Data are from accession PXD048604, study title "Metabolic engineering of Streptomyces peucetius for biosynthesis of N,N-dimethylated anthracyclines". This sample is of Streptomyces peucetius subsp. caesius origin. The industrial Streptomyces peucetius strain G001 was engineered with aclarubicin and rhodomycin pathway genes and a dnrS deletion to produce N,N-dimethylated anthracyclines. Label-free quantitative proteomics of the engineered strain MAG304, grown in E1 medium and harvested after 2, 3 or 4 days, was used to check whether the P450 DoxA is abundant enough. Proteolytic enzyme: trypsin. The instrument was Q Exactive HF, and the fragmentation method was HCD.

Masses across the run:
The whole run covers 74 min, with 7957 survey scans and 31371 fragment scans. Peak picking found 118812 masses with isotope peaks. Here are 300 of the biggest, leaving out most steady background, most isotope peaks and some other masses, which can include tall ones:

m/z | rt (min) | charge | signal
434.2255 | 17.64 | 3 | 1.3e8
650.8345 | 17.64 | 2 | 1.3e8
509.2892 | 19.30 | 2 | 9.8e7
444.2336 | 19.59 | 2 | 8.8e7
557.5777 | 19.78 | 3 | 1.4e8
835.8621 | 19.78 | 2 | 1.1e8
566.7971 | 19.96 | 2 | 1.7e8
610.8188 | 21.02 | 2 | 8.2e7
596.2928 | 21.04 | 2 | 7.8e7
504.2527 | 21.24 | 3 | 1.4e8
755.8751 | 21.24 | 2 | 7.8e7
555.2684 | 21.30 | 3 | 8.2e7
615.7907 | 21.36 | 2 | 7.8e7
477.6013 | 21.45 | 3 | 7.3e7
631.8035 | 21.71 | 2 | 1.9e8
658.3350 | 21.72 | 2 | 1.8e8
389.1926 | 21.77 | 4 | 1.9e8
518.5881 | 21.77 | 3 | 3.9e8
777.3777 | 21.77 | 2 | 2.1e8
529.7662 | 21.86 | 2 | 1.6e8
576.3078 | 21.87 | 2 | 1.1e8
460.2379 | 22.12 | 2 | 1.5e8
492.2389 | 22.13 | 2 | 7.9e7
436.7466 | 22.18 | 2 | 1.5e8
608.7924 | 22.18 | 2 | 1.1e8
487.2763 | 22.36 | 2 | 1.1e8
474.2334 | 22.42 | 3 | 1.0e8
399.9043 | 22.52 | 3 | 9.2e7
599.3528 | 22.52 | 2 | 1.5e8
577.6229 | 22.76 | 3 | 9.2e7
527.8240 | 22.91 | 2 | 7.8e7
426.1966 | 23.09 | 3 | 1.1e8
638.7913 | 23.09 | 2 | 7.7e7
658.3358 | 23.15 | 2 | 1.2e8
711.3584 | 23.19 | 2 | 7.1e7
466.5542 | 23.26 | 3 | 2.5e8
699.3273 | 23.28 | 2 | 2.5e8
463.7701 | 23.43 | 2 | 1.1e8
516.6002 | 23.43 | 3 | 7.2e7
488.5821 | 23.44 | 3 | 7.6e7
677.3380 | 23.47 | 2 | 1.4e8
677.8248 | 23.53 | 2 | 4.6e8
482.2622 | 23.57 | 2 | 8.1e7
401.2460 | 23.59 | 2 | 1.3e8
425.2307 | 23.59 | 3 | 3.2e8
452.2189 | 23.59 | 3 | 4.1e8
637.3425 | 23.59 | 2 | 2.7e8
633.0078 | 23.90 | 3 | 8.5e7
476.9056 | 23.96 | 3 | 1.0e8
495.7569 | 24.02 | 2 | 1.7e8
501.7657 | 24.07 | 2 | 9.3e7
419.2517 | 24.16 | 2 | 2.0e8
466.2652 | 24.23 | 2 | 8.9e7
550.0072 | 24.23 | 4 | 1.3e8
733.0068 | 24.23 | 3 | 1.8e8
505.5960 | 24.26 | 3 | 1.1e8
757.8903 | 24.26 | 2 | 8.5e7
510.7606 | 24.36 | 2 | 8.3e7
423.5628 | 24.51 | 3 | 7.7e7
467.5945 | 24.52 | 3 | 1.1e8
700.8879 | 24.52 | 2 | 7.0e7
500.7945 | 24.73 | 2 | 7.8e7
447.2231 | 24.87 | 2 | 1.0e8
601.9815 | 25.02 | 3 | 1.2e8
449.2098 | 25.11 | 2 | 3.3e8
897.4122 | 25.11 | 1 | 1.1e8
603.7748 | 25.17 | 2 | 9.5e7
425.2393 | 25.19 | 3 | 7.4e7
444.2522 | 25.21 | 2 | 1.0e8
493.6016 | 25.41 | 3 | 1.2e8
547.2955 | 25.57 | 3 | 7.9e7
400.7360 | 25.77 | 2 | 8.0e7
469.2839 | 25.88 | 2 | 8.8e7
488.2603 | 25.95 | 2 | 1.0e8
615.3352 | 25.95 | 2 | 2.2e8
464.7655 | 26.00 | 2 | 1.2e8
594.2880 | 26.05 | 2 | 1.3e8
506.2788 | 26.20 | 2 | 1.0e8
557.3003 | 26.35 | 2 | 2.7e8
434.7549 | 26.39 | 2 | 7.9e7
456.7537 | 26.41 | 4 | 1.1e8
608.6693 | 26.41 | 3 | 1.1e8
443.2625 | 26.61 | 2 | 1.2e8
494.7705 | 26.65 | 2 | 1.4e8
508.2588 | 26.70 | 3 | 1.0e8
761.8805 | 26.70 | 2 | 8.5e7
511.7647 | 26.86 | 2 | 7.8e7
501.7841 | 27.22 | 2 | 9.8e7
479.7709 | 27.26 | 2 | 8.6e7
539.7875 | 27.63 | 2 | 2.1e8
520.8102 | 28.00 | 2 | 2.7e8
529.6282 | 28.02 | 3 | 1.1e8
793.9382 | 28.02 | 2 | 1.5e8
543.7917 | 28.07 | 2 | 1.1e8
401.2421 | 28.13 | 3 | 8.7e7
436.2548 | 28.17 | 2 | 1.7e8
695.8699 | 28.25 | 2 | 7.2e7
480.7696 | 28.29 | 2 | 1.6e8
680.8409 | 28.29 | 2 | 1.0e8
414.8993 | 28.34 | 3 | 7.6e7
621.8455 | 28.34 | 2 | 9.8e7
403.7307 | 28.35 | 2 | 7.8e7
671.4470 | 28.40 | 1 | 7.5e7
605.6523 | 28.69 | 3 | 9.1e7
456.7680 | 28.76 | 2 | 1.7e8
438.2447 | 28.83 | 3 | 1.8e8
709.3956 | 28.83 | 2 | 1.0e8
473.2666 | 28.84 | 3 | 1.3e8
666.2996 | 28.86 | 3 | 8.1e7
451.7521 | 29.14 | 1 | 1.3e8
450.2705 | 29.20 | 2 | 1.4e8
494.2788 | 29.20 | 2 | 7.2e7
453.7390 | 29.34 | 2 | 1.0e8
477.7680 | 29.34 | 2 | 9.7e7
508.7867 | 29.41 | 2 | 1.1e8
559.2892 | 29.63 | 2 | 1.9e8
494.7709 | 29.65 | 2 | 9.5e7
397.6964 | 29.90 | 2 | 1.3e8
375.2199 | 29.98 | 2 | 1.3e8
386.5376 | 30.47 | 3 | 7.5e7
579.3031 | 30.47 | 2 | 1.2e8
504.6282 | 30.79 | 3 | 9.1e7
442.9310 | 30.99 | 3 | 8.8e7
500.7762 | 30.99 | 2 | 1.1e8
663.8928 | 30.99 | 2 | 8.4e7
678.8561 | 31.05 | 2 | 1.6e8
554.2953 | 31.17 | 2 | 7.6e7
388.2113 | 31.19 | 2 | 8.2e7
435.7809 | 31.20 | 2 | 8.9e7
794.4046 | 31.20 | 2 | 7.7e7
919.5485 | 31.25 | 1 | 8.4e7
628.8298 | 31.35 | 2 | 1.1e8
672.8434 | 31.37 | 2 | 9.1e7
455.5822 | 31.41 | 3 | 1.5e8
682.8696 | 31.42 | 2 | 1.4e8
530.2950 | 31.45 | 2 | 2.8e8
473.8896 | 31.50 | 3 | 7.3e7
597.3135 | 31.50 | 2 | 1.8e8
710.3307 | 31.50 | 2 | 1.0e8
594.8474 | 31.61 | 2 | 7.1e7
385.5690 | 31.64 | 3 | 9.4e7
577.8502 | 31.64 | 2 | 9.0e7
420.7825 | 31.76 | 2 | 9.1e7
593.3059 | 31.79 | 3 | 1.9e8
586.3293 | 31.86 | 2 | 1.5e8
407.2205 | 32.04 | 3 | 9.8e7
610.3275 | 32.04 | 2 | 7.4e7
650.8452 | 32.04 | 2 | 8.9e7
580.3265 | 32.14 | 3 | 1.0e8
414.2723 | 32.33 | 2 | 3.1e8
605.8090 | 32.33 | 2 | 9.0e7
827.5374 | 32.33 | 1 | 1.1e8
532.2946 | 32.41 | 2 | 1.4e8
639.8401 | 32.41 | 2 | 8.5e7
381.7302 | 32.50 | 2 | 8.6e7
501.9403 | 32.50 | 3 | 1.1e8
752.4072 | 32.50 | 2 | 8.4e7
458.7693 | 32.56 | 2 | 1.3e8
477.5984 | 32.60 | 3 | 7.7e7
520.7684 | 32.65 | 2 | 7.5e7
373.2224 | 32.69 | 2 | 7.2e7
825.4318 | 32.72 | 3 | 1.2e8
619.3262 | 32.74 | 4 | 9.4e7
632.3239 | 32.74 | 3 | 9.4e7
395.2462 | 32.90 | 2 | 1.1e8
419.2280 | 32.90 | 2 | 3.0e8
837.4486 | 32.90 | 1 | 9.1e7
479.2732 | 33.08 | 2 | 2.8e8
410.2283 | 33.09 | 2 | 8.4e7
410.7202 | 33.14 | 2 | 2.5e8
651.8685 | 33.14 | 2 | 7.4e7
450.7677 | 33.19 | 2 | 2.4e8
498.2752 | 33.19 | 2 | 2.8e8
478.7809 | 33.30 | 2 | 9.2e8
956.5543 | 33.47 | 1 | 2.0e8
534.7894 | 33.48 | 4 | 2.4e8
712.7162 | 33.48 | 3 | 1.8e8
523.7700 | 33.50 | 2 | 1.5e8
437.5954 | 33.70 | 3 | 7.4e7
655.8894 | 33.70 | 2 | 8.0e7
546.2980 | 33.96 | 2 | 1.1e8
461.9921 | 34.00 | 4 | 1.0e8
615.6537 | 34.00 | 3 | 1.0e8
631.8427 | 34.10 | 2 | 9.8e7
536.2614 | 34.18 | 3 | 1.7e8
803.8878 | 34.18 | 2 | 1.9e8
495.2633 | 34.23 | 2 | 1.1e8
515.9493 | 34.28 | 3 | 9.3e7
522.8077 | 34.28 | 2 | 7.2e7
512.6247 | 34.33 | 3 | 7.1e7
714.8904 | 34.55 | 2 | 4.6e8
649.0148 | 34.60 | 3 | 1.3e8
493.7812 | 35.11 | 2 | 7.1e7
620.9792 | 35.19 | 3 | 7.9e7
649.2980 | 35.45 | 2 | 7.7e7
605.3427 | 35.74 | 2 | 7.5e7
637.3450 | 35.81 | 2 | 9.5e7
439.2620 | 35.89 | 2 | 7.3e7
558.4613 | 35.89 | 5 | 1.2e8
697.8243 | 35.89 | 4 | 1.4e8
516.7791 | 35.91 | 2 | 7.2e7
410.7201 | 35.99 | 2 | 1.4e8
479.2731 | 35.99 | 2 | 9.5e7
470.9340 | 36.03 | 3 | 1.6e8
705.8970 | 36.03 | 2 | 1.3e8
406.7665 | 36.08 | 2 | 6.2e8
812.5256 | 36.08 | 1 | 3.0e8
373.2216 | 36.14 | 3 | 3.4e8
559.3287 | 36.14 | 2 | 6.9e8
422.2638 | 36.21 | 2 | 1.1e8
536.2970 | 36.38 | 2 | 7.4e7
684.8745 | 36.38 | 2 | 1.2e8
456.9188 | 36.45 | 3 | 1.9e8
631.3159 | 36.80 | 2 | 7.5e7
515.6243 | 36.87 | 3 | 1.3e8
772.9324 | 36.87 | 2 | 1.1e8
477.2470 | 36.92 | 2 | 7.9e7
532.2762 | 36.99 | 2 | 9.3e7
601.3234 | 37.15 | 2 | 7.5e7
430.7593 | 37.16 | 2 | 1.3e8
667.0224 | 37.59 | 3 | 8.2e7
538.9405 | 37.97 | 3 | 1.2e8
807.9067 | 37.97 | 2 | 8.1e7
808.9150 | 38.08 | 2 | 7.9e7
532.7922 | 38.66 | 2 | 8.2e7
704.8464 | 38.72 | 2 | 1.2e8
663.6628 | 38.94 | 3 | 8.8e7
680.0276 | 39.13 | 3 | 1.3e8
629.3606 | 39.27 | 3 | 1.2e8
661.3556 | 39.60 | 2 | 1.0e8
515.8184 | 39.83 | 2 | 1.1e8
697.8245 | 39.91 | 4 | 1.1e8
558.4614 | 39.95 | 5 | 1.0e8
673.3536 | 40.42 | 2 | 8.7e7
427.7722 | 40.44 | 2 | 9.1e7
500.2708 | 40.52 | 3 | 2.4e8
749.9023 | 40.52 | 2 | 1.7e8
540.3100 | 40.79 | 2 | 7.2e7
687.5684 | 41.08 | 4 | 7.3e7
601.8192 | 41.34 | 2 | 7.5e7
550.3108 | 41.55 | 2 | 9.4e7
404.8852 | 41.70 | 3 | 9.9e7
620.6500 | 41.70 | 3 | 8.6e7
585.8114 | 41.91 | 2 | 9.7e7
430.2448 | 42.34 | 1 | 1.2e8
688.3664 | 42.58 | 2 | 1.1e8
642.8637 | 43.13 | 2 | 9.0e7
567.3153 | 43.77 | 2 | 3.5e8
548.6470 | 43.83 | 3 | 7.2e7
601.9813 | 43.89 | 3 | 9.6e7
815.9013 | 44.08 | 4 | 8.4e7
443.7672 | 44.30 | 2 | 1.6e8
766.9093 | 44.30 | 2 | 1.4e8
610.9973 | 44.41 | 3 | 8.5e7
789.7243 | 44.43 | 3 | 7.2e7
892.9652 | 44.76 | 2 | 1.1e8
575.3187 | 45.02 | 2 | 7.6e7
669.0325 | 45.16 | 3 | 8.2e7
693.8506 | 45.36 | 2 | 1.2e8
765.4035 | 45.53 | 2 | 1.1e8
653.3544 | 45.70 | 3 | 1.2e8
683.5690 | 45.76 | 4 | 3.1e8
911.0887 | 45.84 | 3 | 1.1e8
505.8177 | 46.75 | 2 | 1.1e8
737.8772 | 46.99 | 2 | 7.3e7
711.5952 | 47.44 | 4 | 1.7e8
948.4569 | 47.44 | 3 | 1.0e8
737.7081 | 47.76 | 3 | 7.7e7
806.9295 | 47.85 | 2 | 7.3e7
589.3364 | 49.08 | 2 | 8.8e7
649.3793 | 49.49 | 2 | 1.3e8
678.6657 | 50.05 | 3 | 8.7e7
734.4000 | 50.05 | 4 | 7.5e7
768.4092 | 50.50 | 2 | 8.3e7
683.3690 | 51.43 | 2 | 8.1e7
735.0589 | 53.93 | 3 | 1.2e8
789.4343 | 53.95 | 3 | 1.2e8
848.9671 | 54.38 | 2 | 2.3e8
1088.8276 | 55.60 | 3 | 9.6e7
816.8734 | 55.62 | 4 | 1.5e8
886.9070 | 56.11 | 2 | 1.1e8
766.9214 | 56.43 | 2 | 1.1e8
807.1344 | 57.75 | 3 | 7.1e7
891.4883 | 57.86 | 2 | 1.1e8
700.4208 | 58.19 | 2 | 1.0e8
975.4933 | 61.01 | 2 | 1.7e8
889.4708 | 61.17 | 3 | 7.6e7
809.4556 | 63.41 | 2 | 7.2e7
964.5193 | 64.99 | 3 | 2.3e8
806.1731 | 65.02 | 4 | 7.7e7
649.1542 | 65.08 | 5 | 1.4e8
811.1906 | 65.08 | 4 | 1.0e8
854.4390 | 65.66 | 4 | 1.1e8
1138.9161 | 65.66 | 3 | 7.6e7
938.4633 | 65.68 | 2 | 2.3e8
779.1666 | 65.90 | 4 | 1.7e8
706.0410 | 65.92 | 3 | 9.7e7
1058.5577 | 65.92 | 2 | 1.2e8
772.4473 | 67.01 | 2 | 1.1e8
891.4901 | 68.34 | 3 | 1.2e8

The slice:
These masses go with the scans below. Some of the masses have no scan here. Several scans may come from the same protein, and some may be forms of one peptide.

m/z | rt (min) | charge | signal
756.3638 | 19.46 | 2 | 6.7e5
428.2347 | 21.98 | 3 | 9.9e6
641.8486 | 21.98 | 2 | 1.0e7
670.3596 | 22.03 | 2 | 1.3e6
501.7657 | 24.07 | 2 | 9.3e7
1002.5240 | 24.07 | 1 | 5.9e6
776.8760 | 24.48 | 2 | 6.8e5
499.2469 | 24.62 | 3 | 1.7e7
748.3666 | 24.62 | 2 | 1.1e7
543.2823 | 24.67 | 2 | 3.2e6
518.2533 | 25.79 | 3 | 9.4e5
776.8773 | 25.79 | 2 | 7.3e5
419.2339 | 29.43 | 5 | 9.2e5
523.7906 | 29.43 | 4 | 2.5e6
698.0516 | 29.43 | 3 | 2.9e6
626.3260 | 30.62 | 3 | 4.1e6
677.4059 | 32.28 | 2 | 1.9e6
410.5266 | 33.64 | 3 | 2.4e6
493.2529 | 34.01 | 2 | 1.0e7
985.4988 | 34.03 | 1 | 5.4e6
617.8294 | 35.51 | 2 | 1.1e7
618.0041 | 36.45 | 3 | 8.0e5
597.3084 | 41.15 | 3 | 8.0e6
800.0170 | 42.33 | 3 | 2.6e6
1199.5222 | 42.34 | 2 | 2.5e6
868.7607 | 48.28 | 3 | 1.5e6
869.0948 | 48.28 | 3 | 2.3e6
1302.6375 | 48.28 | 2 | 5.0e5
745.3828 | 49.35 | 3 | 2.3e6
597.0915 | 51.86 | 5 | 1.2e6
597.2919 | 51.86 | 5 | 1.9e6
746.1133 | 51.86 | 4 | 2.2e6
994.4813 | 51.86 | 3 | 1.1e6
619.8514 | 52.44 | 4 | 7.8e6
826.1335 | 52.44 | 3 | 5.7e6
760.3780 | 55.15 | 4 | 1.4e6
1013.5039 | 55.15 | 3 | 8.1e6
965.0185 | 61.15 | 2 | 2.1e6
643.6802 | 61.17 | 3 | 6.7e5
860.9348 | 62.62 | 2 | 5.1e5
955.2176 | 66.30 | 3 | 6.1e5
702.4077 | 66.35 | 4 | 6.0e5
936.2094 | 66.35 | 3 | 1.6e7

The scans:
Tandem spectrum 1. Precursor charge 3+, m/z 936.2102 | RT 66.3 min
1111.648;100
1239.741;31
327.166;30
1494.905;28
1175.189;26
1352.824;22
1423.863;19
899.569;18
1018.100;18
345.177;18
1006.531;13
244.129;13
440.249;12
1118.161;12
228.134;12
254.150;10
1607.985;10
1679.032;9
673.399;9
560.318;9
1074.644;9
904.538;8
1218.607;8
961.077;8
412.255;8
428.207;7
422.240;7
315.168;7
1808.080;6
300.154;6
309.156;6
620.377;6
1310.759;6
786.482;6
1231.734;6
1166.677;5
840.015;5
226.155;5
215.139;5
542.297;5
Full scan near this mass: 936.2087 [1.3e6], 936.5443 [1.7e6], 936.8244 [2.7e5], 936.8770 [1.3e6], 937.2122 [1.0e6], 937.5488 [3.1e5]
Marked peaks:
560.32 y5
673.40 y6
786.48 y7
899.57 y8
1111.65 y10
1239.74 y11
620.38 y11^2+
1352.82 y12
1423.86 y13
1494.91 y14
1607.99 y15
1679.03 y16
840.02 y16^2+
1808.08 y17
904.54 y17^2+
961.08 y18^2+
1018.10 y19^2+
1074.64 y20^2+
1118.16 y21^2+
1175.19 y22^2+
1231.73 y23^2+
1310.76 y25^2+
244.13 b3
345.18 b4
1166.68 y22-NH3^2+
327.17 b4-H2O
440.25 b5-H2O
215.14 int(TI)
226.16 int(KP)
228.13 int(IN)
315.17 int(INS)
Suggested sequence: SVGTINSLNLEAIAALKPDLILGSQLR
Estimated confidence: confident

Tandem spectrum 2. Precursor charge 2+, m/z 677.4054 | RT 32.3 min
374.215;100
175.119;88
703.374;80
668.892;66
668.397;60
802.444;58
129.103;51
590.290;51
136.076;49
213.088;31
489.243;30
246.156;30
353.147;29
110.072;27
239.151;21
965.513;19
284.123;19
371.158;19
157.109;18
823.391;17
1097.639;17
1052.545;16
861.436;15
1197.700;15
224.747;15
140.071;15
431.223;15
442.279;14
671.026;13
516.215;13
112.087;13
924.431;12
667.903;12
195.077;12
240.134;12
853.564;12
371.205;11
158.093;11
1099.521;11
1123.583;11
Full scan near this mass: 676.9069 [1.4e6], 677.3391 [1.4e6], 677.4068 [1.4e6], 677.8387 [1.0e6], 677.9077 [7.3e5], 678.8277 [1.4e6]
Marked peaks:
175.12 y1
442.28 y4
853.56 y8
1097.64 y10
371.21 b3
157.11 y1-H2O
158.09 y1-NH3
239.15 b2-NH3
667.90 precursor-H2O^2+
668.40 precursor-NH3^2+
112.09 immonium R-NH3
668.89 precursor-NH3^2+ isotope
Suggested sequence: VRDEVAKLPGLR at M+1
Estimated confidence: leaning

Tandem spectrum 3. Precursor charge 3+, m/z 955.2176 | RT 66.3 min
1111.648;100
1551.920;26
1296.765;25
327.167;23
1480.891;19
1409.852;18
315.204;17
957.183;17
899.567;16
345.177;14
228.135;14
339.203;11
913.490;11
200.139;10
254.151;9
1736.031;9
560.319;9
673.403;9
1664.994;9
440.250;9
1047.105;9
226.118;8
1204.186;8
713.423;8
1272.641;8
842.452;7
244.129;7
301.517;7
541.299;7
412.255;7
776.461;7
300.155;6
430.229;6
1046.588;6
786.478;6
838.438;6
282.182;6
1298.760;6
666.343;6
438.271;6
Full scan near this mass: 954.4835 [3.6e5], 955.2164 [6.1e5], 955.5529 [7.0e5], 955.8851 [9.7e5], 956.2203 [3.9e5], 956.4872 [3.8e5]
Relative to scan 1, the neutral mass is about 57.02 Da heavier. The peaks in common include that scan's b3, b4, y5, y6, y7, y8 and y10. Shifted by that mass: scan 1's y11 to 1296.77, y12 to 1409.85, y13 to 1480.89, y14 to 1551.92, y15 to 1664.99.
Marked peaks:
560.32 y5
673.40 y6
786.48 y7
899.57 y8
1111.65 y10
1296.77 y11
1409.85 y12
1480.89 y13
1551.92 y14
776.46 y14^2+
1664.99 y15
1736.03 y16
244.13 b3
345.18 b4
226.12 b3-H2O
327.17 b4-H2O
440.25 b5-H2O
200.14 int(IN-CO)
228.14 int(IN)
Suggested sequence: SVGTINSLNLEAIAALK[Carbamidomethyl]PDLILGSQLR
Estimated confidence: fairly confident

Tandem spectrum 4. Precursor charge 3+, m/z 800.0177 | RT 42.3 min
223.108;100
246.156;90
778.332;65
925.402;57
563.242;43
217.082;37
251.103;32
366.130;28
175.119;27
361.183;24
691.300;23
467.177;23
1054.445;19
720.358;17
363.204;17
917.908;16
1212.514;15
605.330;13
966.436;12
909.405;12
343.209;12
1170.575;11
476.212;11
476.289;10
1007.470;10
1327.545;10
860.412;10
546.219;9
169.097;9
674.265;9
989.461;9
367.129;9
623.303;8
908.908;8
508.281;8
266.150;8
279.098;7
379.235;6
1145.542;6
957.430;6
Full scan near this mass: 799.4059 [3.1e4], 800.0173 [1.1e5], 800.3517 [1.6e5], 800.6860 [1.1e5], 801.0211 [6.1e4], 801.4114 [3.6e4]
Marked peaks:
175.12 y1
246.16 y2
361.18 y3
476.21 y4
563.24 y5
691.30 y6
778.33 y7
925.40 y8
1054.45 y9
1212.51 y11
1327.55 y12
917.91 y17^2+
966.44 y18^2+
251.10 b2
366.13 b3
467.18 b4
908.91 y17-H2O^2+
957.43 y18-H2O^2+
546.22 b5-H2O
223.11 a2
169.10 int(PA)
217.08 int(DT)
266.15 int(PPA)
279.10 int(YD)
363.20 int(PPPA)
379.24 int(PPAL)
476.29 int(PPPAL)
508.28 int(PPALE)
605.33 int(PPPALE)
623.30 int(PPALED)
909.41 y17-H2O^2+ isotope
Suggested sequence: SYDTPPPALEDGTEFSQSDDAR
Estimated confidence: confident

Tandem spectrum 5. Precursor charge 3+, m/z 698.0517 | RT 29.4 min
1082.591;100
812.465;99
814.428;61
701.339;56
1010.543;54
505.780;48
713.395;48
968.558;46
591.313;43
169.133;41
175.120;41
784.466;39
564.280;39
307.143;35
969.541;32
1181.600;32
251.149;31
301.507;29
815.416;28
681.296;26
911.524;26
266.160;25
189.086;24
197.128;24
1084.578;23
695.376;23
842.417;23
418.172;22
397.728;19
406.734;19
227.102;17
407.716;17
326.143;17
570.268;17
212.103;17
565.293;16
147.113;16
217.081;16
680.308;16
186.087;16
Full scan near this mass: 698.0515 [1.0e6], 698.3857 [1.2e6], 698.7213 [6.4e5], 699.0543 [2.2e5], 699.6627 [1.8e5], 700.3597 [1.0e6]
Marked peaks:
147.11 y1
307.14 y2
564.28 y4
701.34 y5
814.43 y6
407.72 y6^2+
1010.54 y8
505.78 y8^2+
1181.60 y10
591.31 y10^2+
713.40 b7
812.47 b8
406.73 b8^2+
911.52 b9
968.56 b10
1082.59 b11
418.17 y3-H2O
695.38 b7-H2O
397.73 b8-H2O^2+
784.47 a8
169.13 int(PV-CO)
189.09 int(TS)
197.13 int(PV)
212.10 int(NP)
251.15 int(LH)
266.16 int(HK)
Suggested sequence: GTSRPITVVGNPVLHKEC[Carbamidomethyl]K
Estimated confidence: confident

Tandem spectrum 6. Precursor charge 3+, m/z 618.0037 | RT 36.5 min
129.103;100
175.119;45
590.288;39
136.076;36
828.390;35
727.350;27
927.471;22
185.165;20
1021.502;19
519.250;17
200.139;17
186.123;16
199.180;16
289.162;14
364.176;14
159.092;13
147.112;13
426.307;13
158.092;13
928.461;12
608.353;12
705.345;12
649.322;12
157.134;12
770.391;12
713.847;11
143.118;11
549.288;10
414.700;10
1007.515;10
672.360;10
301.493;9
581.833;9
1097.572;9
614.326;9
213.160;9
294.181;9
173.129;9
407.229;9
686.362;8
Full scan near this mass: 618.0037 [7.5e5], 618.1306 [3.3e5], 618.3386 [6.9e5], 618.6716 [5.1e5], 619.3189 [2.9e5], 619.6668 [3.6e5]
Marked peaks:
175.12 y1
289.16 y3
519.25 y5
590.29 y6
727.35 y7
364.18 y7^2+
828.39 y8
414.70 y8^2+
927.47 y9
1097.57 y11
549.29 y11^2+
649.32 y13^2+
713.85 y14^2+
770.39 y15^2+
426.31 b4
158.09 y1-NH3
705.35 y14-NH3^2+
157.13 a2
185.17 int(LV-CO)
200.14 int(AK)
213.16 int(LV)
Suggested sequence: LAKLEAEGLVTHATEGGR
Estimated confidence: confident

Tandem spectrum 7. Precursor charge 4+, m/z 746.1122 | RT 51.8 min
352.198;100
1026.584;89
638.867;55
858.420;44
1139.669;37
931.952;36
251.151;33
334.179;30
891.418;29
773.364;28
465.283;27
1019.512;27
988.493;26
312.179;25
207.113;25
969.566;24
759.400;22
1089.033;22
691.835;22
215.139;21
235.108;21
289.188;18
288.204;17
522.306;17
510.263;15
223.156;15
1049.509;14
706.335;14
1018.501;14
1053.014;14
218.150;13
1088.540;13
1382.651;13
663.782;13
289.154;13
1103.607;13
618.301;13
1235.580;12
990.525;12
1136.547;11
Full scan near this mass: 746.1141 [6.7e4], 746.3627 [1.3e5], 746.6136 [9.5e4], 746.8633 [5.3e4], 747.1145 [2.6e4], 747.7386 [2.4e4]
Marked peaks:
312.18 y2
706.34 y5
891.42 y7
1019.51 y8
510.26 y8^2+
1235.58 y10
618.30 y10^2+
1382.65 y11
691.84 y11^2+
773.36 y12^2+
858.42 y14^2+
931.95 y15^2+
988.49 y16^2+
1053.01 y17^2+
1088.54 y18^2+
334.18 b3
1089.03 y18^2+ isotope
Suggested sequence: VAYAGTGGEAELFGLYFTDKGQHQEHR
Estimated confidence: confident

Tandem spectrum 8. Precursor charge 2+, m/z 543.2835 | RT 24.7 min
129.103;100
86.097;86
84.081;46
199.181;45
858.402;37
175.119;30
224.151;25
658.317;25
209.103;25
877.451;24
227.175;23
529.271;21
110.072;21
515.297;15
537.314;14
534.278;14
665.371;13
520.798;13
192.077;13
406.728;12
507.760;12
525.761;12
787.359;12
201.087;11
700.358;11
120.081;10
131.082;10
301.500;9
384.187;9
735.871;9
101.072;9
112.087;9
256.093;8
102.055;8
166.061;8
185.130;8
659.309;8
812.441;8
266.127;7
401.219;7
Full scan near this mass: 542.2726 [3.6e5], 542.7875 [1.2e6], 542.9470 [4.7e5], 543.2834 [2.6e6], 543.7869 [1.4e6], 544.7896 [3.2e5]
Marked peaks:
175.12 y1
401.22 y3
529.27 y5
658.32 y6
787.36 y7
858.40 y8
227.18 b2
384.19 y3-NH3
199.18 a2
534.28 precursor-NH3^2+
86.10 immonium L/I
102.06 immonium E
112.09 immonium R-NH3
Suggested sequence: ILAEEGAPER at M+1
Estimated confidence: leaning

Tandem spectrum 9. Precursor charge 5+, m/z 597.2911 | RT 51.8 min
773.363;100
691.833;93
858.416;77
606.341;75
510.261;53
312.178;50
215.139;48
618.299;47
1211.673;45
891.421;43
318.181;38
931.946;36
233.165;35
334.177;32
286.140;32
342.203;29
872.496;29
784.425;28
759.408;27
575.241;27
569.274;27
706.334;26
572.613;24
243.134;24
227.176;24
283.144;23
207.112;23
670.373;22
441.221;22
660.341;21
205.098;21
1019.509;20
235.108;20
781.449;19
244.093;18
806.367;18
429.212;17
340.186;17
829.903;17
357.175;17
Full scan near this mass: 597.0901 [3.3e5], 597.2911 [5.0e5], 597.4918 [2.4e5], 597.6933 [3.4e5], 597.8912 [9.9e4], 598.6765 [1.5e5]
Marked peaks:
312.18 y2
441.22 y3
569.27 y4
706.33 y5
891.42 y7
1019.51 y8
510.26 y8^2+
618.30 y10^2+
691.83 y11^2+
773.36 y12^2+
829.90 y13^2+
858.42 y14^2+
572.61 y14^3+
931.95 y15^2+
334.18 b3
806.37 b9
205.10 int(FG)
207.11 int(AY-CO)
215.14 int(EL-CO)
235.11 int(AY)
243.13 int(EL)
244.09 int(GGE)
318.18 int(LFG)
429.21 int(DKGQ)
Suggested sequence: VAYAGTGGEAELFGLYFTDKGQHQEHR at M+1
Estimated confidence: confident

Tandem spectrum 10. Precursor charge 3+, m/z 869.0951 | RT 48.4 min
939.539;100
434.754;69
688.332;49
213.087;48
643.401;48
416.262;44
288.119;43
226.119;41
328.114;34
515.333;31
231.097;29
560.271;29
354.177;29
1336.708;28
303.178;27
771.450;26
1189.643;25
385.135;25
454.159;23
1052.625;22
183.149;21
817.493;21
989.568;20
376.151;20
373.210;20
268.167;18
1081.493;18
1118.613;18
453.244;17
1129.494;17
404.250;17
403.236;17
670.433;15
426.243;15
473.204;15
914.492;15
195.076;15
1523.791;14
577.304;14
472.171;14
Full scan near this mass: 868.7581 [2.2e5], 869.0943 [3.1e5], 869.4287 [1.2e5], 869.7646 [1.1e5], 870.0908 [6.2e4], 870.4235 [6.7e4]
Marked peaks:
303.18 y2
416.26 y3
515.33 y4
643.40 y5
771.45 y6
434.75 y7^2+
939.54 y8
1052.63 y9
1523.79 y14
231.10 b2
1081.49 b9
426.24 y7-NH3^2+
213.09 b2-H2O
376.15 b3-H2O
473.20 b4-H2O
226.12 int(QP)
268.17 int(PLG)
328.11 int(PDD)
354.18 int(PQQ)
385.14 int(PDDG)
453.24 int(PQQV)
472.17 int(PDDGS)
560.27 int(PLGYE)
688.33 int(PLGYEQ)
Suggested sequence: ETYPLGYEQPDDGSLAPQQVIQR at M+1
Estimated confidence: fairly confident

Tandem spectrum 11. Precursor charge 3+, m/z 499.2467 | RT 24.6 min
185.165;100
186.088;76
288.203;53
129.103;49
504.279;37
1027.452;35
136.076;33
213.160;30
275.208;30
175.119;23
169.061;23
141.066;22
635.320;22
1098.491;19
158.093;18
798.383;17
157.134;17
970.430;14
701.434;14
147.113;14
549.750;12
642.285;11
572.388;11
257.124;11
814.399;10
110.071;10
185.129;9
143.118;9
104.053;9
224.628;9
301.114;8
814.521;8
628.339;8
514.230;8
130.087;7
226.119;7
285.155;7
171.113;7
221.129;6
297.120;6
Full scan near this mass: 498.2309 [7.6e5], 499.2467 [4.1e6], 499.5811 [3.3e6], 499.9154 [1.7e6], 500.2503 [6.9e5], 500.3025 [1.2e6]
Marked peaks:
147.11 y1
275.21 y2
504.28 y5
635.32 y6
798.38 y7
970.43 y9
1027.45 y10
514.23 y10^2+
1098.49 y11
549.75 y11^2+
642.29 y13^2+
213.16 b2
129.10 y1-H2O
130.09 y1-NH3
185.17 a2
143.12 int(VA-CO)
158.09 int(AN-CO)
171.11 int(VA)
186.09 int(AN)
257.12 int(ANA)
285.16 int(VAN)
301.11 int(AGGD)
104.05 immonium M
136.08 immonium Y
Suggested sequence: IVANAGGDYMGGDKK
Estimated confidence: confident

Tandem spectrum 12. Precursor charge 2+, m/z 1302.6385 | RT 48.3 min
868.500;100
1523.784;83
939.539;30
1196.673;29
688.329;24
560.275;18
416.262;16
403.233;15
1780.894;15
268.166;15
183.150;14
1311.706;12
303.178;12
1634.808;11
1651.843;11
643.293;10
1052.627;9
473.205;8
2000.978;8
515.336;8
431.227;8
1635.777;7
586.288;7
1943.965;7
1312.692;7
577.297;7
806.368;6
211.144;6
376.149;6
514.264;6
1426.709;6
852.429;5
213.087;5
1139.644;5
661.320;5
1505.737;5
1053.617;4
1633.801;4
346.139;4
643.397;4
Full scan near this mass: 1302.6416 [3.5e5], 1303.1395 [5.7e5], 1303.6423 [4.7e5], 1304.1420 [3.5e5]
Marked peaks:
303.18 y2
416.26 y3
515.34 y4
643.40 y5
868.50 y7
939.54 y8
1052.63 y9
1139.64 y10
1196.67 y11
1311.71 y12
1426.71 y13
1523.78 y14
1651.84 y15
1780.89 y16
1943.97 y17
2000.98 y18
661.32 b6
1633.80 y15-H2O
1634.81 y15-NH3
213.09 b2-H2O
376.15 b3-H2O
473.21 b4-H2O
586.29 b5-H2O
806.37 b7-H2O
183.15 int(PL-CO)
211.14 int(PL)
268.17 int(PLG)
431.23 int(YPLG)
560.28 int(PLGYE)
688.33 int(PLGYEQ)
Suggested sequence: ETYPLGYEQPDDGSLAPQQVIQR
Estimated confidence: confident

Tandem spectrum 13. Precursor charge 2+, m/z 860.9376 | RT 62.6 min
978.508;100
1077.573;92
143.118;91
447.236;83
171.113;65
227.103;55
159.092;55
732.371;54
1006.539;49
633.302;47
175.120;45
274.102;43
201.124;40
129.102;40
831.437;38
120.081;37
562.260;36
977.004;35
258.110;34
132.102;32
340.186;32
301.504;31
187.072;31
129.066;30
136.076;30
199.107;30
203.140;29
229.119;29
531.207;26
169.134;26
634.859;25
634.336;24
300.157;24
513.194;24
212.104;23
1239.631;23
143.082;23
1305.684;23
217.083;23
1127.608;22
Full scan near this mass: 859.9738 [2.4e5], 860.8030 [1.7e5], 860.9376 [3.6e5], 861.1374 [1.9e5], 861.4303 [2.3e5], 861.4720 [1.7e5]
Marked peaks:
447.24 y4
562.26 y5
633.30 y6
732.37 y7
831.44 y8
978.51 y9
1077.57 y10
1305.68 y12
129.07 b2
258.11 b3
531.21 b6
129.10 y1-H2O
513.19 b6-H2O
143.12 int(VA-CO)
171.11 int(VA)
187.07 int(GE)
201.12 int(DI-CO)
217.08 int(ES)
229.12 int(DI)
274.10 int(GES)
300.16 int(ADI)
120.08 immonium F
159.09 immonium W
Suggested sequence: AGESADIVFVVADGGWK
Estimated confidence: confident

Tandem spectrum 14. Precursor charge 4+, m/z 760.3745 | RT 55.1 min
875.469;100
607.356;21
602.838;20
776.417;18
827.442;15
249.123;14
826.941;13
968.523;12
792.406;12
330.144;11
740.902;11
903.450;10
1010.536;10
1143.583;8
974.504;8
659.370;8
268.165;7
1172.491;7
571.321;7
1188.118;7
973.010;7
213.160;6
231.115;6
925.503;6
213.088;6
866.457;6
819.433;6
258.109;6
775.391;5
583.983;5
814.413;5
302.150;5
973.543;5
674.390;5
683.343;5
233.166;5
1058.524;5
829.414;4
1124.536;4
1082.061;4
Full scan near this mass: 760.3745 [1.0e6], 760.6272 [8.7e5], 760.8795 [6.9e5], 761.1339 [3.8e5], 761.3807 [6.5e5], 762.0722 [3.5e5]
Marked peaks:
607.36 y5
819.43 y7
659.37 y12^2+
740.90 y13^2+
776.42 y14^2+
826.94 y15^2+
875.47 y16^2+
583.98 y16^3+
968.52 y18^2+
213.16 b2
571.32 y10-H2O^2+
866.46 y16-H2O^2+
1172.49 b11-H2O
213.09 int(PD)
827.44 y15^2+ isotope
Suggested sequence: VLDDSNEGC[Carbamidomethyl]LSVPTAYASLARPDYAVVR
Estimated confidence: fairly confident

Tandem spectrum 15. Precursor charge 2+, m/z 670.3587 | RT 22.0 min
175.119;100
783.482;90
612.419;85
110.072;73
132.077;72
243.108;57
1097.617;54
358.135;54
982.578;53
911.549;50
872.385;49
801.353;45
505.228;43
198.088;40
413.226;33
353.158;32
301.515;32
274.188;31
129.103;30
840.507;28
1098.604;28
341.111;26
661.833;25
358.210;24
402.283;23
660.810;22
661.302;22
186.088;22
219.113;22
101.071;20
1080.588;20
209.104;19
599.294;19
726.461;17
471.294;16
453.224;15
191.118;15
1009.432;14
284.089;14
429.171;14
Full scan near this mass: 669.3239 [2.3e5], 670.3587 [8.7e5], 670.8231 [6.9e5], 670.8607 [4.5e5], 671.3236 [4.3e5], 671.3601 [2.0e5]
Marked peaks:
175.12 y1
274.19 y2
402.28 y3
612.42 y5
726.46 y6
783.48 y7
911.55 y8
982.58 y9
1097.62 y10
243.11 b2
358.14 b3
429.17 b4
1080.59 y10-NH3
341.11 b3-NH3
186.09 int(QG)
101.07 immonium Q
Suggested sequence: [Carbamidomethyl]-GQDAQGNPIKVR
Estimated confidence: leaning

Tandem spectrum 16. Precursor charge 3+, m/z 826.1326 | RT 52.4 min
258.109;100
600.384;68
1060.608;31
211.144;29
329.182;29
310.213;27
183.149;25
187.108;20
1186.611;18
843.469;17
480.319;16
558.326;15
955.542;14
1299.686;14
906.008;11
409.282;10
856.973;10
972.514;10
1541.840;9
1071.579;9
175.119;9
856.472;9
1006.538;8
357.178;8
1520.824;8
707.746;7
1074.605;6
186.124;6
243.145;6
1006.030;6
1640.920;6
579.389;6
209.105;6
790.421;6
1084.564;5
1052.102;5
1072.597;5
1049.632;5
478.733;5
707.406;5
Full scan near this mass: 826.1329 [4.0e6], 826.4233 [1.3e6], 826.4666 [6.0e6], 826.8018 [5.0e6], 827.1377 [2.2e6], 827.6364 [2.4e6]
Marked peaks:
175.12 y1
600.38 y5
843.47 y8
972.51 y9
1071.58 y10
1186.61 y11
1299.69 y12
1541.84 y14
856.47 y16^2+
906.01 y17^2+
955.54 y18^2+
1060.61 y20^2+
258.11 b3
357.18 b4
1052.10 y20-NH3^2+
329.18 a4
183.15 int(PI-CO)
211.14 int(PI)
243.15 int(NK)
310.21 int(VPI)
409.28 int(VPIV)
480.32 int(PIVVA)
579.39 int(PIVVAV)
856.97 y16^2+ isotope
Suggested sequence: AADVPIVVAVNKIDVEGADPTKVR
Estimated confidence: confident

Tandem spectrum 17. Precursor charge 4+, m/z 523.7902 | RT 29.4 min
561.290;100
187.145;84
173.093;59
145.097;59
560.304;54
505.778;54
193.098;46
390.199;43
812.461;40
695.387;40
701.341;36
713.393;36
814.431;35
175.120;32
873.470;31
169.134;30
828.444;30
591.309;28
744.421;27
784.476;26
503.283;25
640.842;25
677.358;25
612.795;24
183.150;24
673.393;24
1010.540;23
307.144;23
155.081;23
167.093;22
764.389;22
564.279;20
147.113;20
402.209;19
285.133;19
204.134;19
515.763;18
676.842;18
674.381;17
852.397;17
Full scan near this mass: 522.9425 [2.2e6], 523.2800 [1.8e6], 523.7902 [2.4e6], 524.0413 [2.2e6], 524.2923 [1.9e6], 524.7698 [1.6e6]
The same neutral mass as scan 5, at another charge and at about the same time. Shared peaks include that scan's y1, y2, y4, y5, y6, y8, y8^2+ and y10^2+.
Marked peaks:
147.11 y1
307.14 y2
564.28 y4
701.34 y5
814.43 y6
1010.54 y8
505.78 y8^2+
591.31 y10^2+
640.84 y11^2+
402.21 b4
713.39 b7
812.46 b8
193.10 b4-NH3^2+
695.39 b7-H2O
Suggested sequence: GTSRPITVVGNPVLHKEC[Carbamidomethyl]K
Estimated confidence: confident

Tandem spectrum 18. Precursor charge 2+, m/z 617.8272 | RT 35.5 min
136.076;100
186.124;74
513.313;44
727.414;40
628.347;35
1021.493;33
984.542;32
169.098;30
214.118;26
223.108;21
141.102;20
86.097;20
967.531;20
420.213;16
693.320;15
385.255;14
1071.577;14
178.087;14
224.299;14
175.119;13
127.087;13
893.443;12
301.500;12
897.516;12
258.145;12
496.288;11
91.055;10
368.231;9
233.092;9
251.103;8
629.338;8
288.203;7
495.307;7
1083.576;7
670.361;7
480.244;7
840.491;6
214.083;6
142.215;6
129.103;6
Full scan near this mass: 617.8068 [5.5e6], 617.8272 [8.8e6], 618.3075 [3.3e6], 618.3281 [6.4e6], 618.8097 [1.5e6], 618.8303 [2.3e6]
Marked peaks:
175.12 y1
288.20 y2
385.26 y3
513.31 y4
628.35 y5
727.41 y6
840.49 y7
897.52 y8
984.54 y9
1071.58 y10
251.10 b2
368.23 y3-NH3
495.31 y4-H2O
496.29 y4-NH3
967.53 y9-NH3
233.09 b2-H2O
223.11 a2
258.15 int(SGL)
86.10 immonium L/I
136.08 immonium Y
Suggested sequence: YSSGLVDQPLR
Estimated confidence: confident

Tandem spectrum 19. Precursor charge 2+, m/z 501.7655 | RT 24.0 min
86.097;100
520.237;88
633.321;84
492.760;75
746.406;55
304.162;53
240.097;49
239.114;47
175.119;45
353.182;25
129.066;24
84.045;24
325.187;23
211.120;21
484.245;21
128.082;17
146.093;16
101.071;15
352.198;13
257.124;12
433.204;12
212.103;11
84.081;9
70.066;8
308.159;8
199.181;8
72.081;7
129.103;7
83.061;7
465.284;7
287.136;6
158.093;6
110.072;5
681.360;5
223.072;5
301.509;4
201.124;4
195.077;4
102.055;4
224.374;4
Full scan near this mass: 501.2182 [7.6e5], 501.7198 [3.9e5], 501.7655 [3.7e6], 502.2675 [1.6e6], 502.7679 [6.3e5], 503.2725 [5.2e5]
Marked peaks:
175.12 y1
304.16 y2
433.20 y3
520.24 y4
633.32 y5
746.41 y6
257.12 b2
158.09 y1-NH3
287.14 y2-NH3
308.16 y5-H2O^2+
239.11 b2-H2O
240.10 b2-NH3
352.20 b3-H2O
353.18 b3-NH3
465.28 b4-H2O
681.36 b6-H2O
101.07 a1
492.76 precursor-H2O^2+
201.12 int(LS)
84.05 immonium E-H2O
86.10 immonium L/I
102.06 immonium E
Suggested sequence: QQILSEER
Estimated confidence: confident

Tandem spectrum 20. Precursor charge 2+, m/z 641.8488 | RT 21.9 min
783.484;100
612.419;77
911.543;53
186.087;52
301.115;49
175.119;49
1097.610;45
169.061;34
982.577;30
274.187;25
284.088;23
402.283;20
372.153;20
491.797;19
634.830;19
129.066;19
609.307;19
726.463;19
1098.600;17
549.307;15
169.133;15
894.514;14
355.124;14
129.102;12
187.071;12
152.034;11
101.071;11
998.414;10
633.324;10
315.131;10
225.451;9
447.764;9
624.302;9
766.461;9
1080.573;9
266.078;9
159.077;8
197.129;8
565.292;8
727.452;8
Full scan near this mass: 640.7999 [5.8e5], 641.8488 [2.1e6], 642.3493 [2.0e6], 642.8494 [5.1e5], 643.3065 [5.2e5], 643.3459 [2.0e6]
Marked peaks:
175.12 y1
274.19 y2
402.28 y3
612.42 y5
726.46 y6
783.48 y7
911.54 y8
982.58 y9
491.80 y9^2+
1097.61 y10
549.31 y10^2+
186.09 b2
301.12 b3
372.15 b4
766.46 y7-NH3
894.51 y8-NH3
447.76 y8-NH3^2+
1080.57 y10-NH3
169.06 b2-NH3
284.09 b3-NH3
355.12 b4-NH3
159.08 int(DA-CO)
187.07 int(DA)
315.13 int(QDA)
101.07 immonium Q
Suggested sequence: GQDAQGNPIKVR
Estimated confidence: confident

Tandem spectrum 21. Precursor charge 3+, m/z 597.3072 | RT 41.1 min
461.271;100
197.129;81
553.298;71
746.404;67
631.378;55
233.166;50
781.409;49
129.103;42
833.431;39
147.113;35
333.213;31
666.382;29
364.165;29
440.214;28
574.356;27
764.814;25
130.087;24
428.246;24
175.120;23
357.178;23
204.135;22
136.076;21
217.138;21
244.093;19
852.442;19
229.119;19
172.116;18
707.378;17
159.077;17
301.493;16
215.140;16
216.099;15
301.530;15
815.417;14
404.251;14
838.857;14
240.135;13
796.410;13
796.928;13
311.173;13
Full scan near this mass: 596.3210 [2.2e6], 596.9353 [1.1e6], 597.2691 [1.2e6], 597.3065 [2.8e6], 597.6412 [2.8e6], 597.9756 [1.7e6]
Marked peaks: nothing assigned
Suggested sequence: unknown

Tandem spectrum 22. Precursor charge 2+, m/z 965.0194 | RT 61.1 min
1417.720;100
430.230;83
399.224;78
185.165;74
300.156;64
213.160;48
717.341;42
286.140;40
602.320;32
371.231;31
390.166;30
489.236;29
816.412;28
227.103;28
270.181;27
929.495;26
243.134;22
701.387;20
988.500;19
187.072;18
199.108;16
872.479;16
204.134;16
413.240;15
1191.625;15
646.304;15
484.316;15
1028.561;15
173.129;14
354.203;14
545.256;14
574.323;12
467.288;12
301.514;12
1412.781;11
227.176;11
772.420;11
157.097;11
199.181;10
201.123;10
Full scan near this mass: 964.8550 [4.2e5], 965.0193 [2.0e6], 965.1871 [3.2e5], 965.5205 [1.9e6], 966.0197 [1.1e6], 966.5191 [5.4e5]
Marked peaks:
204.13 y2
430.23 y4
545.26 y5
646.30 y6
717.34 y7
816.41 y8
929.50 y9
1028.56 y10
1191.63 y11
1417.72 y13
213.16 b2
270.18 b3
399.22 b4
185.17 a2
371.23 a4
157.10 int(VG)
187.07 int(GE)
199.11 int(PE-CO)
227.10 int(PE)
243.13 int(EL)
286.14 int(VGE)
300.16 int(GEL)
390.17 int(PEY)
489.24 int(PEYV)
602.32 int(PEYVL)
701.39 int(PEYVLV)
Suggested sequence: IVGELPEYVLVATDPEGK
Estimated confidence: confident

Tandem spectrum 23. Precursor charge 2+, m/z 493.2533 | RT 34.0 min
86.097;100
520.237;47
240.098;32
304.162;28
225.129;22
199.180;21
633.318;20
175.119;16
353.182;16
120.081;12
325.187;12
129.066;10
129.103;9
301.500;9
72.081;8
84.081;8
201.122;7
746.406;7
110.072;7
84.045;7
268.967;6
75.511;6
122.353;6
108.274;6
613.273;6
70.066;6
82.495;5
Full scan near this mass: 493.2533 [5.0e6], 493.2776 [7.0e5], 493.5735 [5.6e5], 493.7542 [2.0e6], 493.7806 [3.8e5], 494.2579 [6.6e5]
Relative to scan 19, this peptide measures about 17.02 Da lighter. The peaks in common include scan 19's y1, y2, y4, y5 and y6. Shifted by that mass: scan 19's b2 to 240.10.
Marked peaks:
175.12 y1
304.16 y2
520.24 y4
633.32 y5
746.41 y6
240.10 b2
353.18 b3
84.05 a1
325.19 a3
201.12 int(LS)
86.10 immonium L/I
Suggested sequence: [Gln->pyro-Glu]-QQILSEER
Estimated confidence: confident

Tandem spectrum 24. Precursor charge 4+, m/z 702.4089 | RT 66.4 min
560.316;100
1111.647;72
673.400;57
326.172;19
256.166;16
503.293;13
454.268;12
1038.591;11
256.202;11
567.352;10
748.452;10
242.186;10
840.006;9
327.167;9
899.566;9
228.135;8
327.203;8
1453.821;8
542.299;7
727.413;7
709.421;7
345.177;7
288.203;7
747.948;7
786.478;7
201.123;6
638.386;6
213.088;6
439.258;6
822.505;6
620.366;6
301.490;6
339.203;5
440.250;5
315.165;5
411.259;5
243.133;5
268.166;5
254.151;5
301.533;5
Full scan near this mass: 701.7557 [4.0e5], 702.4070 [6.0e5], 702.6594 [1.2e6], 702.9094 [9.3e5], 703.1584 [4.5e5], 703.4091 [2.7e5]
Same neutral mass as scan 1, in a different charge state and at about the same time. Recurring here: that scan's b4, y5, y6, y7, y8, y10, y11^2+ and y16^2+.
Marked peaks:
288.20 y2
503.29 y4
560.32 y5
673.40 y6
786.48 y7
899.57 y8
1111.65 y10
620.37 y11^2+
747.95 y14^2+
840.01 y16^2+
345.18 b4
542.30 y5-H2O
327.17 b4-H2O
440.25 b5-H2O
201.12 int(SL)
213.09 int(PD)
228.14 int(IN)
242.19 int(LK)
243.13 int(LE)
256.17 int(AIA)
315.17 int(INS)
326.17 int(PDL)
327.20 int(AIAA)
439.26 int(PDLI)
454.27 int(LKPD)
748.45 y14^2+ isotope
Suggested sequence: SVGTINSLNLEAIAALKPDLILGSQLR
Estimated confidence: fairly confident

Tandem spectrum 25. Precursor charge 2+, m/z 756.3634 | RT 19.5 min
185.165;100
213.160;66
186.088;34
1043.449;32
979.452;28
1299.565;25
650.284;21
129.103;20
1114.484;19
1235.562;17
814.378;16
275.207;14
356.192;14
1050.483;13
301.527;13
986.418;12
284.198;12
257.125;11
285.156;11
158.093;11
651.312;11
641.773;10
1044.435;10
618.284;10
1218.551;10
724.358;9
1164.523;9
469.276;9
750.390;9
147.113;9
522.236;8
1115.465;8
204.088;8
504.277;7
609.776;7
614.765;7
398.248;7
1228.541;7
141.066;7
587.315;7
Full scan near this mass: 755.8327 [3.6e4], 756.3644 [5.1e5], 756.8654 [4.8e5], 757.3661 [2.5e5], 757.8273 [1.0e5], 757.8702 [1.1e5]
Relative to scan 11, this peptide measures about 15.99 Da heavier. Recurring here: that scan's b2, y1, y2 and y5. Shifted by that mass, divided by the ion's charge: scan 11's y6 to 651.31, y7 to 814.38, y9 to 986.42, y10 to 1043.45, y10^2+ to 522.24.
Marked peaks:
147.11 y1
275.21 y2
504.28 y5
651.31 y6
814.38 y7
986.42 y9
1043.45 y10
522.24 y10^2+
1114.48 y11
1228.54 y12
614.77 y12^2+
1299.57 y13
650.28 y13^2+
213.16 b2
284.20 b3
469.28 b5
129.10 y1-H2O
587.32 y6-CH4SO
979.45 y10-CH4SO
1050.48 y11-CH4SO
1164.52 y12-CH4SO
1235.56 y13-CH4SO
618.28 y13-CH4SO^2+
641.77 y13-NH3^2+
185.17 a2
724.36 precursor-CH4SO^2+
158.09 int(AN-CO)
186.09 int(AN)
257.13 int(ANA)
285.16 int(VAN)
356.19 int(VANA)
Suggested sequence: IVANAGGDYM[Oxidation]GGDKK
Estimated confidence: confident

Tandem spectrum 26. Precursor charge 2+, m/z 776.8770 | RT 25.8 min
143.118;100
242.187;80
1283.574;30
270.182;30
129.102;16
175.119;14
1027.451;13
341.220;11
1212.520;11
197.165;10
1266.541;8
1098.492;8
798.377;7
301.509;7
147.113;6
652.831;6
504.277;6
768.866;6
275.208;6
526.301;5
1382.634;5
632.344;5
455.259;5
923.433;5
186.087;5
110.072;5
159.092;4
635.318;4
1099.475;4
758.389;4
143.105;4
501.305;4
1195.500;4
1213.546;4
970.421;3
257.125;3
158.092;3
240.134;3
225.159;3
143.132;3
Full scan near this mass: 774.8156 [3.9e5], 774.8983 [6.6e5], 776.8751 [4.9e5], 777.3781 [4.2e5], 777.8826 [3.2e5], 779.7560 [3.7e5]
Compared with scan 11, this peptide measures about 57.02 Da heavier. Recurring here: that scan's y1, y2, y5, y6, y7, y9, y10 and y11. Moved by the same mass: scan 11's b2 to 270.18.
Marked peaks:
147.11 y1
275.21 y2
504.28 y5
635.32 y6
798.38 y7
970.42 y9
1027.45 y10
1098.49 y11
1212.52 y12
1283.57 y13
1382.63 y14
270.18 b2
341.22 b3
455.26 b4
526.30 b5
129.10 y1-H2O
1195.50 y12-NH3
1266.54 y13-NH3
143.12 a1
242.19 a2
158.09 int(AN-CO)
186.09 int(AN)
257.13 int(ANA)
Suggested sequence: [Carbamidomethyl]-IVANAGGDYMGGDKK
Estimated confidence: fairly confident

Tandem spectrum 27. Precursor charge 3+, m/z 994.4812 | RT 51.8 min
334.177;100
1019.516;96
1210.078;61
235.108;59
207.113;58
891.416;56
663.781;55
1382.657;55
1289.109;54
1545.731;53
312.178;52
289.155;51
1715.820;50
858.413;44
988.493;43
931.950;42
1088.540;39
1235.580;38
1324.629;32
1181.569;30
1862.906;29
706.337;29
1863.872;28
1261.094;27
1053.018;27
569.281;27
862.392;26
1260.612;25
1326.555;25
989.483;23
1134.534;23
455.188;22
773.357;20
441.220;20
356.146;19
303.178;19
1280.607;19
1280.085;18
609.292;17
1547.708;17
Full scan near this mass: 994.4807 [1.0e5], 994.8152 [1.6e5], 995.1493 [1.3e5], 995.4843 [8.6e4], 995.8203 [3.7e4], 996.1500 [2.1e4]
Same neutral mass as scan 7, at another charge and at about the same time. Recurring here: that scan's y10, y11, y12^2+, y14^2+, y15^2+, y16^2+, y17^2+ and y18^2+.
Marked peaks:
312.18 y2
441.22 y3
569.28 y4
706.34 y5
891.42 y7
1019.52 y8
1134.53 y9
1235.58 y10
1382.66 y11
1545.73 y12
773.36 y12^2+
1715.82 y14
858.41 y14^2+
1862.91 y15
931.95 y15^2+
988.49 y16^2+
1053.02 y17^2+
1088.54 y18^2+
1181.57 y20^2+
1210.08 y21^2+
1260.61 y22^2+
1289.11 y23^2+
1324.63 y24^2+
334.18 b3
609.29 y10-H2O^2+
1280.09 y23-H2O^2+
1280.61 y23-NH3^2+
207.11 int(AY-CO)
235.11 int(AY)
Suggested sequence: VAYAGTGGEAELFGLYFTDKGQHQEHR
Estimated confidence: confident

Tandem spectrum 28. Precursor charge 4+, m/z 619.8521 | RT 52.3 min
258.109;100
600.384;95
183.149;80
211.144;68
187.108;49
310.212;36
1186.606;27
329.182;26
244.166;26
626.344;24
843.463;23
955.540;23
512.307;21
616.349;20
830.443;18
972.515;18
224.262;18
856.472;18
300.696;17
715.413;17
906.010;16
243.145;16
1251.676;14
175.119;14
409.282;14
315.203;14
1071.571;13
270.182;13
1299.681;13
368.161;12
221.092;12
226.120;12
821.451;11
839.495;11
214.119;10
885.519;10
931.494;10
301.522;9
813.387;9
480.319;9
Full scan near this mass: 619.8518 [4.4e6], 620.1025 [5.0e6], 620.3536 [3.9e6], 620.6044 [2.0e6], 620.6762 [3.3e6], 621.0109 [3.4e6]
Same neutral mass as scan 16, in a different charge state and at about the same time. Recurring here: scan 16's y8, y9, y10, y11, y12, y16^2+, y17^2+ and y18^2+.
Marked peaks:
175.12 y1
600.38 y5
300.70 y5^2+
715.41 y6
843.46 y8
972.52 y9
1071.57 y10
1186.61 y11
1299.68 y12
856.47 y16^2+
906.01 y17^2+
955.54 y18^2+
258.11 b3
183.15 int(PI-CO)
211.14 int(PI)
214.12 int(VN)
243.15 int(NK)
270.18 int(VVA)
310.21 int(VPI)
409.28 int(VPIV)
480.32 int(PIVVA)
Suggested sequence: AADVPIVVAVNKIDVEGADPTKVR
Estimated confidence: confident
Probably co-isolated: YGFIKPPAGVDVAMVAPK [z=3] - b2 221.09, y2 244.17, y3 315.20, b3 368.16, y6 616.35, y8 830.44, y13 1251.68

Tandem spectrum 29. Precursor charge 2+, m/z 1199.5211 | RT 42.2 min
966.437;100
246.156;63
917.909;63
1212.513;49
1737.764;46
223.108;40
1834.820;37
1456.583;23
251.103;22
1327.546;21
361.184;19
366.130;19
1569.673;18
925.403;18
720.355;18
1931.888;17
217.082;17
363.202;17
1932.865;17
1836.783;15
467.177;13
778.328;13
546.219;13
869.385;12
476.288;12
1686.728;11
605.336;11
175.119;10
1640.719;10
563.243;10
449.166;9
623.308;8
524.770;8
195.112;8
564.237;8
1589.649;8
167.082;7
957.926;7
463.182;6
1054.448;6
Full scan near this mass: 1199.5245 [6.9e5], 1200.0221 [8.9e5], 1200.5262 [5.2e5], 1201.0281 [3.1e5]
Same neutral mass as scan 4, in a different charge state and at about the same time. Recurring here: that scan's y5, y7, y8, y9, y11, y12, y17^2+ and y18^2+.
Marked peaks:
175.12 y1
246.16 y2
361.18 y3
563.24 y5
778.33 y7
925.40 y8
1054.45 y9
1212.51 y11
1327.55 y12
1456.58 y13
1569.67 y14
1640.72 y15
1737.76 y16
869.39 y16^2+
1834.82 y17
917.91 y17^2+
1931.89 y18
966.44 y18^2+
251.10 b2
366.13 b3
467.18 b4
564.24 b5
957.93 y18-NH3^2+
449.17 b4-H2O
546.22 b5-H2O
223.11 a2
195.11 int(PP)
217.08 int(DT)
363.20 int(PPPA)
476.29 int(PPPAL)
623.31 int(PPALED)
Suggested sequence: SYDTPPPALEDGTEFSQSDDAR
Estimated confidence: confident

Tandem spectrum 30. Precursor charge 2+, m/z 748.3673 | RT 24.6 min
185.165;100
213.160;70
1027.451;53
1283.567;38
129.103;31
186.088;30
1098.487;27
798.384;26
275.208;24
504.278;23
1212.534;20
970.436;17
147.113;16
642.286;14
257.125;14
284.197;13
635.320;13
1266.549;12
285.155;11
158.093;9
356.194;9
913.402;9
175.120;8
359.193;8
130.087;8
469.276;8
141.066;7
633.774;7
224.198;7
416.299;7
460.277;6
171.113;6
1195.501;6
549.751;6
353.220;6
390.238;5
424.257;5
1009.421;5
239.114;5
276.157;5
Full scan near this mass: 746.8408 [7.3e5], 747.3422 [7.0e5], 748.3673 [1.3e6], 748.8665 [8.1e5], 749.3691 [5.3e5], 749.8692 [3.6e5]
Same neutral mass as scan 11, in a different charge state and at about the same time. Shared peaks include that scan's y5, y6, y7, y9, y10, y11, y11^2+ and y13^2+.
Marked peaks:
147.11 y1
275.21 y2
390.24 y3
504.28 y5
635.32 y6
798.38 y7
913.40 y8
970.44 y9
1027.45 y10
1098.49 y11
549.75 y11^2+
1212.53 y12
1283.57 y13
642.29 y13^2+
213.16 b2
284.20 b3
469.28 b5
129.10 y1-H2O
130.09 y1-NH3
1195.50 y12-NH3
1266.55 y13-NH3
633.77 y13-NH3^2+
185.17 a2
158.09 int(AN-CO)
171.11 int(VA)
186.09 int(AN)
257.13 int(ANA)
285.16 int(VAN)
356.19 int(VANA)
Suggested sequence: IVANAGGDYMGGDKK
Estimated confidence: confident

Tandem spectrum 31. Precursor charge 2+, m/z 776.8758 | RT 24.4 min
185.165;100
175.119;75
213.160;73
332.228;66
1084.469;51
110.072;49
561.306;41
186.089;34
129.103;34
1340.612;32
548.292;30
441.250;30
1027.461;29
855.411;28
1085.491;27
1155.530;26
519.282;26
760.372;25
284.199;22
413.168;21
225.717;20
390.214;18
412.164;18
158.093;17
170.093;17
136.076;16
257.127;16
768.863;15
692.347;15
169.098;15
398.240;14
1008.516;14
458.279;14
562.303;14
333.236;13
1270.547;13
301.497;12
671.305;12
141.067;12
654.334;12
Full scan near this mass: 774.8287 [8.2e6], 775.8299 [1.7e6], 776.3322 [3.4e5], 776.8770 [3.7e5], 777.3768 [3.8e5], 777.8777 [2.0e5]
Against scan 30, the neutral mass is about 57.02 Da heavier. Shared peaks include scan 30's b2 and b3. Moved by the same mass: that scan's y2 to 332.23, y5 to 561.31, y6 to 692.35, y7 to 855.41, y9 to 1027.46.
Marked peaks:
332.23 y2
561.31 y5
692.35 y6
855.41 y7
1027.46 y9
1084.47 y10
1155.53 y11
1340.61 y13
213.16 b2
284.20 b3
398.24 b4
129.10 y1-H2O
185.17 a2
158.09 int(AN-CO)
186.09 int(AN)
257.13 int(ANA)
136.08 immonium Y
Suggested sequence: IVANAGGDYMGGDK[Carbamidomethyl]K
Estimated confidence: leaning

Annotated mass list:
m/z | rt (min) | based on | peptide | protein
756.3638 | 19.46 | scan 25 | IVANAGGDYM[Oxidation]GGDKK | -
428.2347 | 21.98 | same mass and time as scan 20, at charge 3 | GQDAQGNPIKVR | def
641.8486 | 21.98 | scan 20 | GQDAQGNPIKVR | def
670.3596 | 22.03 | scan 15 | [Carbamidomethyl]-GQDAQGNPIKVR (uncertain) | def, if the peptide is right
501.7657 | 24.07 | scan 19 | QQILSEER | -
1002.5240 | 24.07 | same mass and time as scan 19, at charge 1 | QQILSEER | -
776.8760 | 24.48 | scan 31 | IVANAGGDYMGGDK[Carbamidomethyl]K (uncertain) | -
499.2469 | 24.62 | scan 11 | IVANAGGDYMGGDKK | -
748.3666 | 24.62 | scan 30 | IVANAGGDYMGGDKK | -
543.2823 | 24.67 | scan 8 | ILAEEGAPER at M+1 (uncertain) | TatD family hydrolase (A0ABY6I6F9), if the peptide is right
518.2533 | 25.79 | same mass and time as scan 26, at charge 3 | [Carbamidomethyl]-IVANAGGDYMGGDKK | -
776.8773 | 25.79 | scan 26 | [Carbamidomethyl]-IVANAGGDYMGGDKK | -
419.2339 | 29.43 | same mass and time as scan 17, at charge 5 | GTSRPITVVGNPVLHKEC[Carbamidomethyl]K | def
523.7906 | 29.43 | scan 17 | GTSRPITVVGNPVLHKEC[Carbamidomethyl]K | def
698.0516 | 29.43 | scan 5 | GTSRPITVVGNPVLHKEC[Carbamidomethyl]K | def
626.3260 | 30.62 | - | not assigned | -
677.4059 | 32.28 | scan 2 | VRDEVAKLPGLR at M+1 (uncertain) | -
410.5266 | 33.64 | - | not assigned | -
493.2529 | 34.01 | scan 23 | [Gln->pyro-Glu]-QQILSEER | -
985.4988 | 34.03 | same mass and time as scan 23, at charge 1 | [Gln->pyro-Glu]-QQILSEER | -
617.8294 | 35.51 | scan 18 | YSSGLVDQPLR | -
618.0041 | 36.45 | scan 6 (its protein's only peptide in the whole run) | LAKLEAEGLVTHATEGGR | Helix-turn-helix transcriptional regulator (A0ABY6IBI7) (rests on one peptide)
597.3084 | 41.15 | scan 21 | not assigned | -
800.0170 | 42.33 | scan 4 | SYDTPPPALEDGTEFSQSDDAR | -
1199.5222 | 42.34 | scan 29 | SYDTPPPALEDGTEFSQSDDAR | -
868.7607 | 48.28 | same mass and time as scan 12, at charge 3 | ETYPLGYEQPDDGSLAPQQVIQR | -
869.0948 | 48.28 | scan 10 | ETYPLGYEQPDDGSLAPQQVIQR at M+1 | -
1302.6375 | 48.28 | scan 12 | ETYPLGYEQPDDGSLAPQQVIQR | -
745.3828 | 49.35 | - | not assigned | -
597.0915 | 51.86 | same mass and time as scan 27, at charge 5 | VAYAGTGGEAELFGLYFTDKGQHQEHR | -
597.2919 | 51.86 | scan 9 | VAYAGTGGEAELFGLYFTDKGQHQEHR at M+1 | -
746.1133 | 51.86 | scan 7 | VAYAGTGGEAELFGLYFTDKGQHQEHR | -
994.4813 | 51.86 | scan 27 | VAYAGTGGEAELFGLYFTDKGQHQEHR | -
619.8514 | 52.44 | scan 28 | AADVPIVVAVNKIDVEGADPTKVR | -
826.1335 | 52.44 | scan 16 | AADVPIVVAVNKIDVEGADPTKVR | -
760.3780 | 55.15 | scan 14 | VLDDSNEGC[Carbamidomethyl]LSVPTAYASLARPDYAVVR | def
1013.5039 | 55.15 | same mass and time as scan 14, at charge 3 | VLDDSNEGC[Carbamidomethyl]LSVPTAYASLARPDYAVVR | def
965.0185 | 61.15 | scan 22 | IVGELPEYVLVATDPEGK | -
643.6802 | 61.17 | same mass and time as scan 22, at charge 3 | IVGELPEYVLVATDPEGK | -
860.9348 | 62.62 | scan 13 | AGESADIVFVVADGGWK | -
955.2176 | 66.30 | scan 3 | SVGTINSLNLEAIAALK[Carbamidomethyl]PDLILGSQLR | -
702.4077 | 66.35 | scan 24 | SVGTINSLNLEAIAALKPDLILGSQLR | -
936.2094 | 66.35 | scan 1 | SVGTINSLNLEAIAALKPDLILGSQLR | -

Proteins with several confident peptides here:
- Scans 5, 14, 17 and 20: 3 peptides of Peptide deformylase (def, A0ABY6IDN8). These scans cover residues 34-52 and 122-161 of its 211 residues. Scan 15 may belong here too.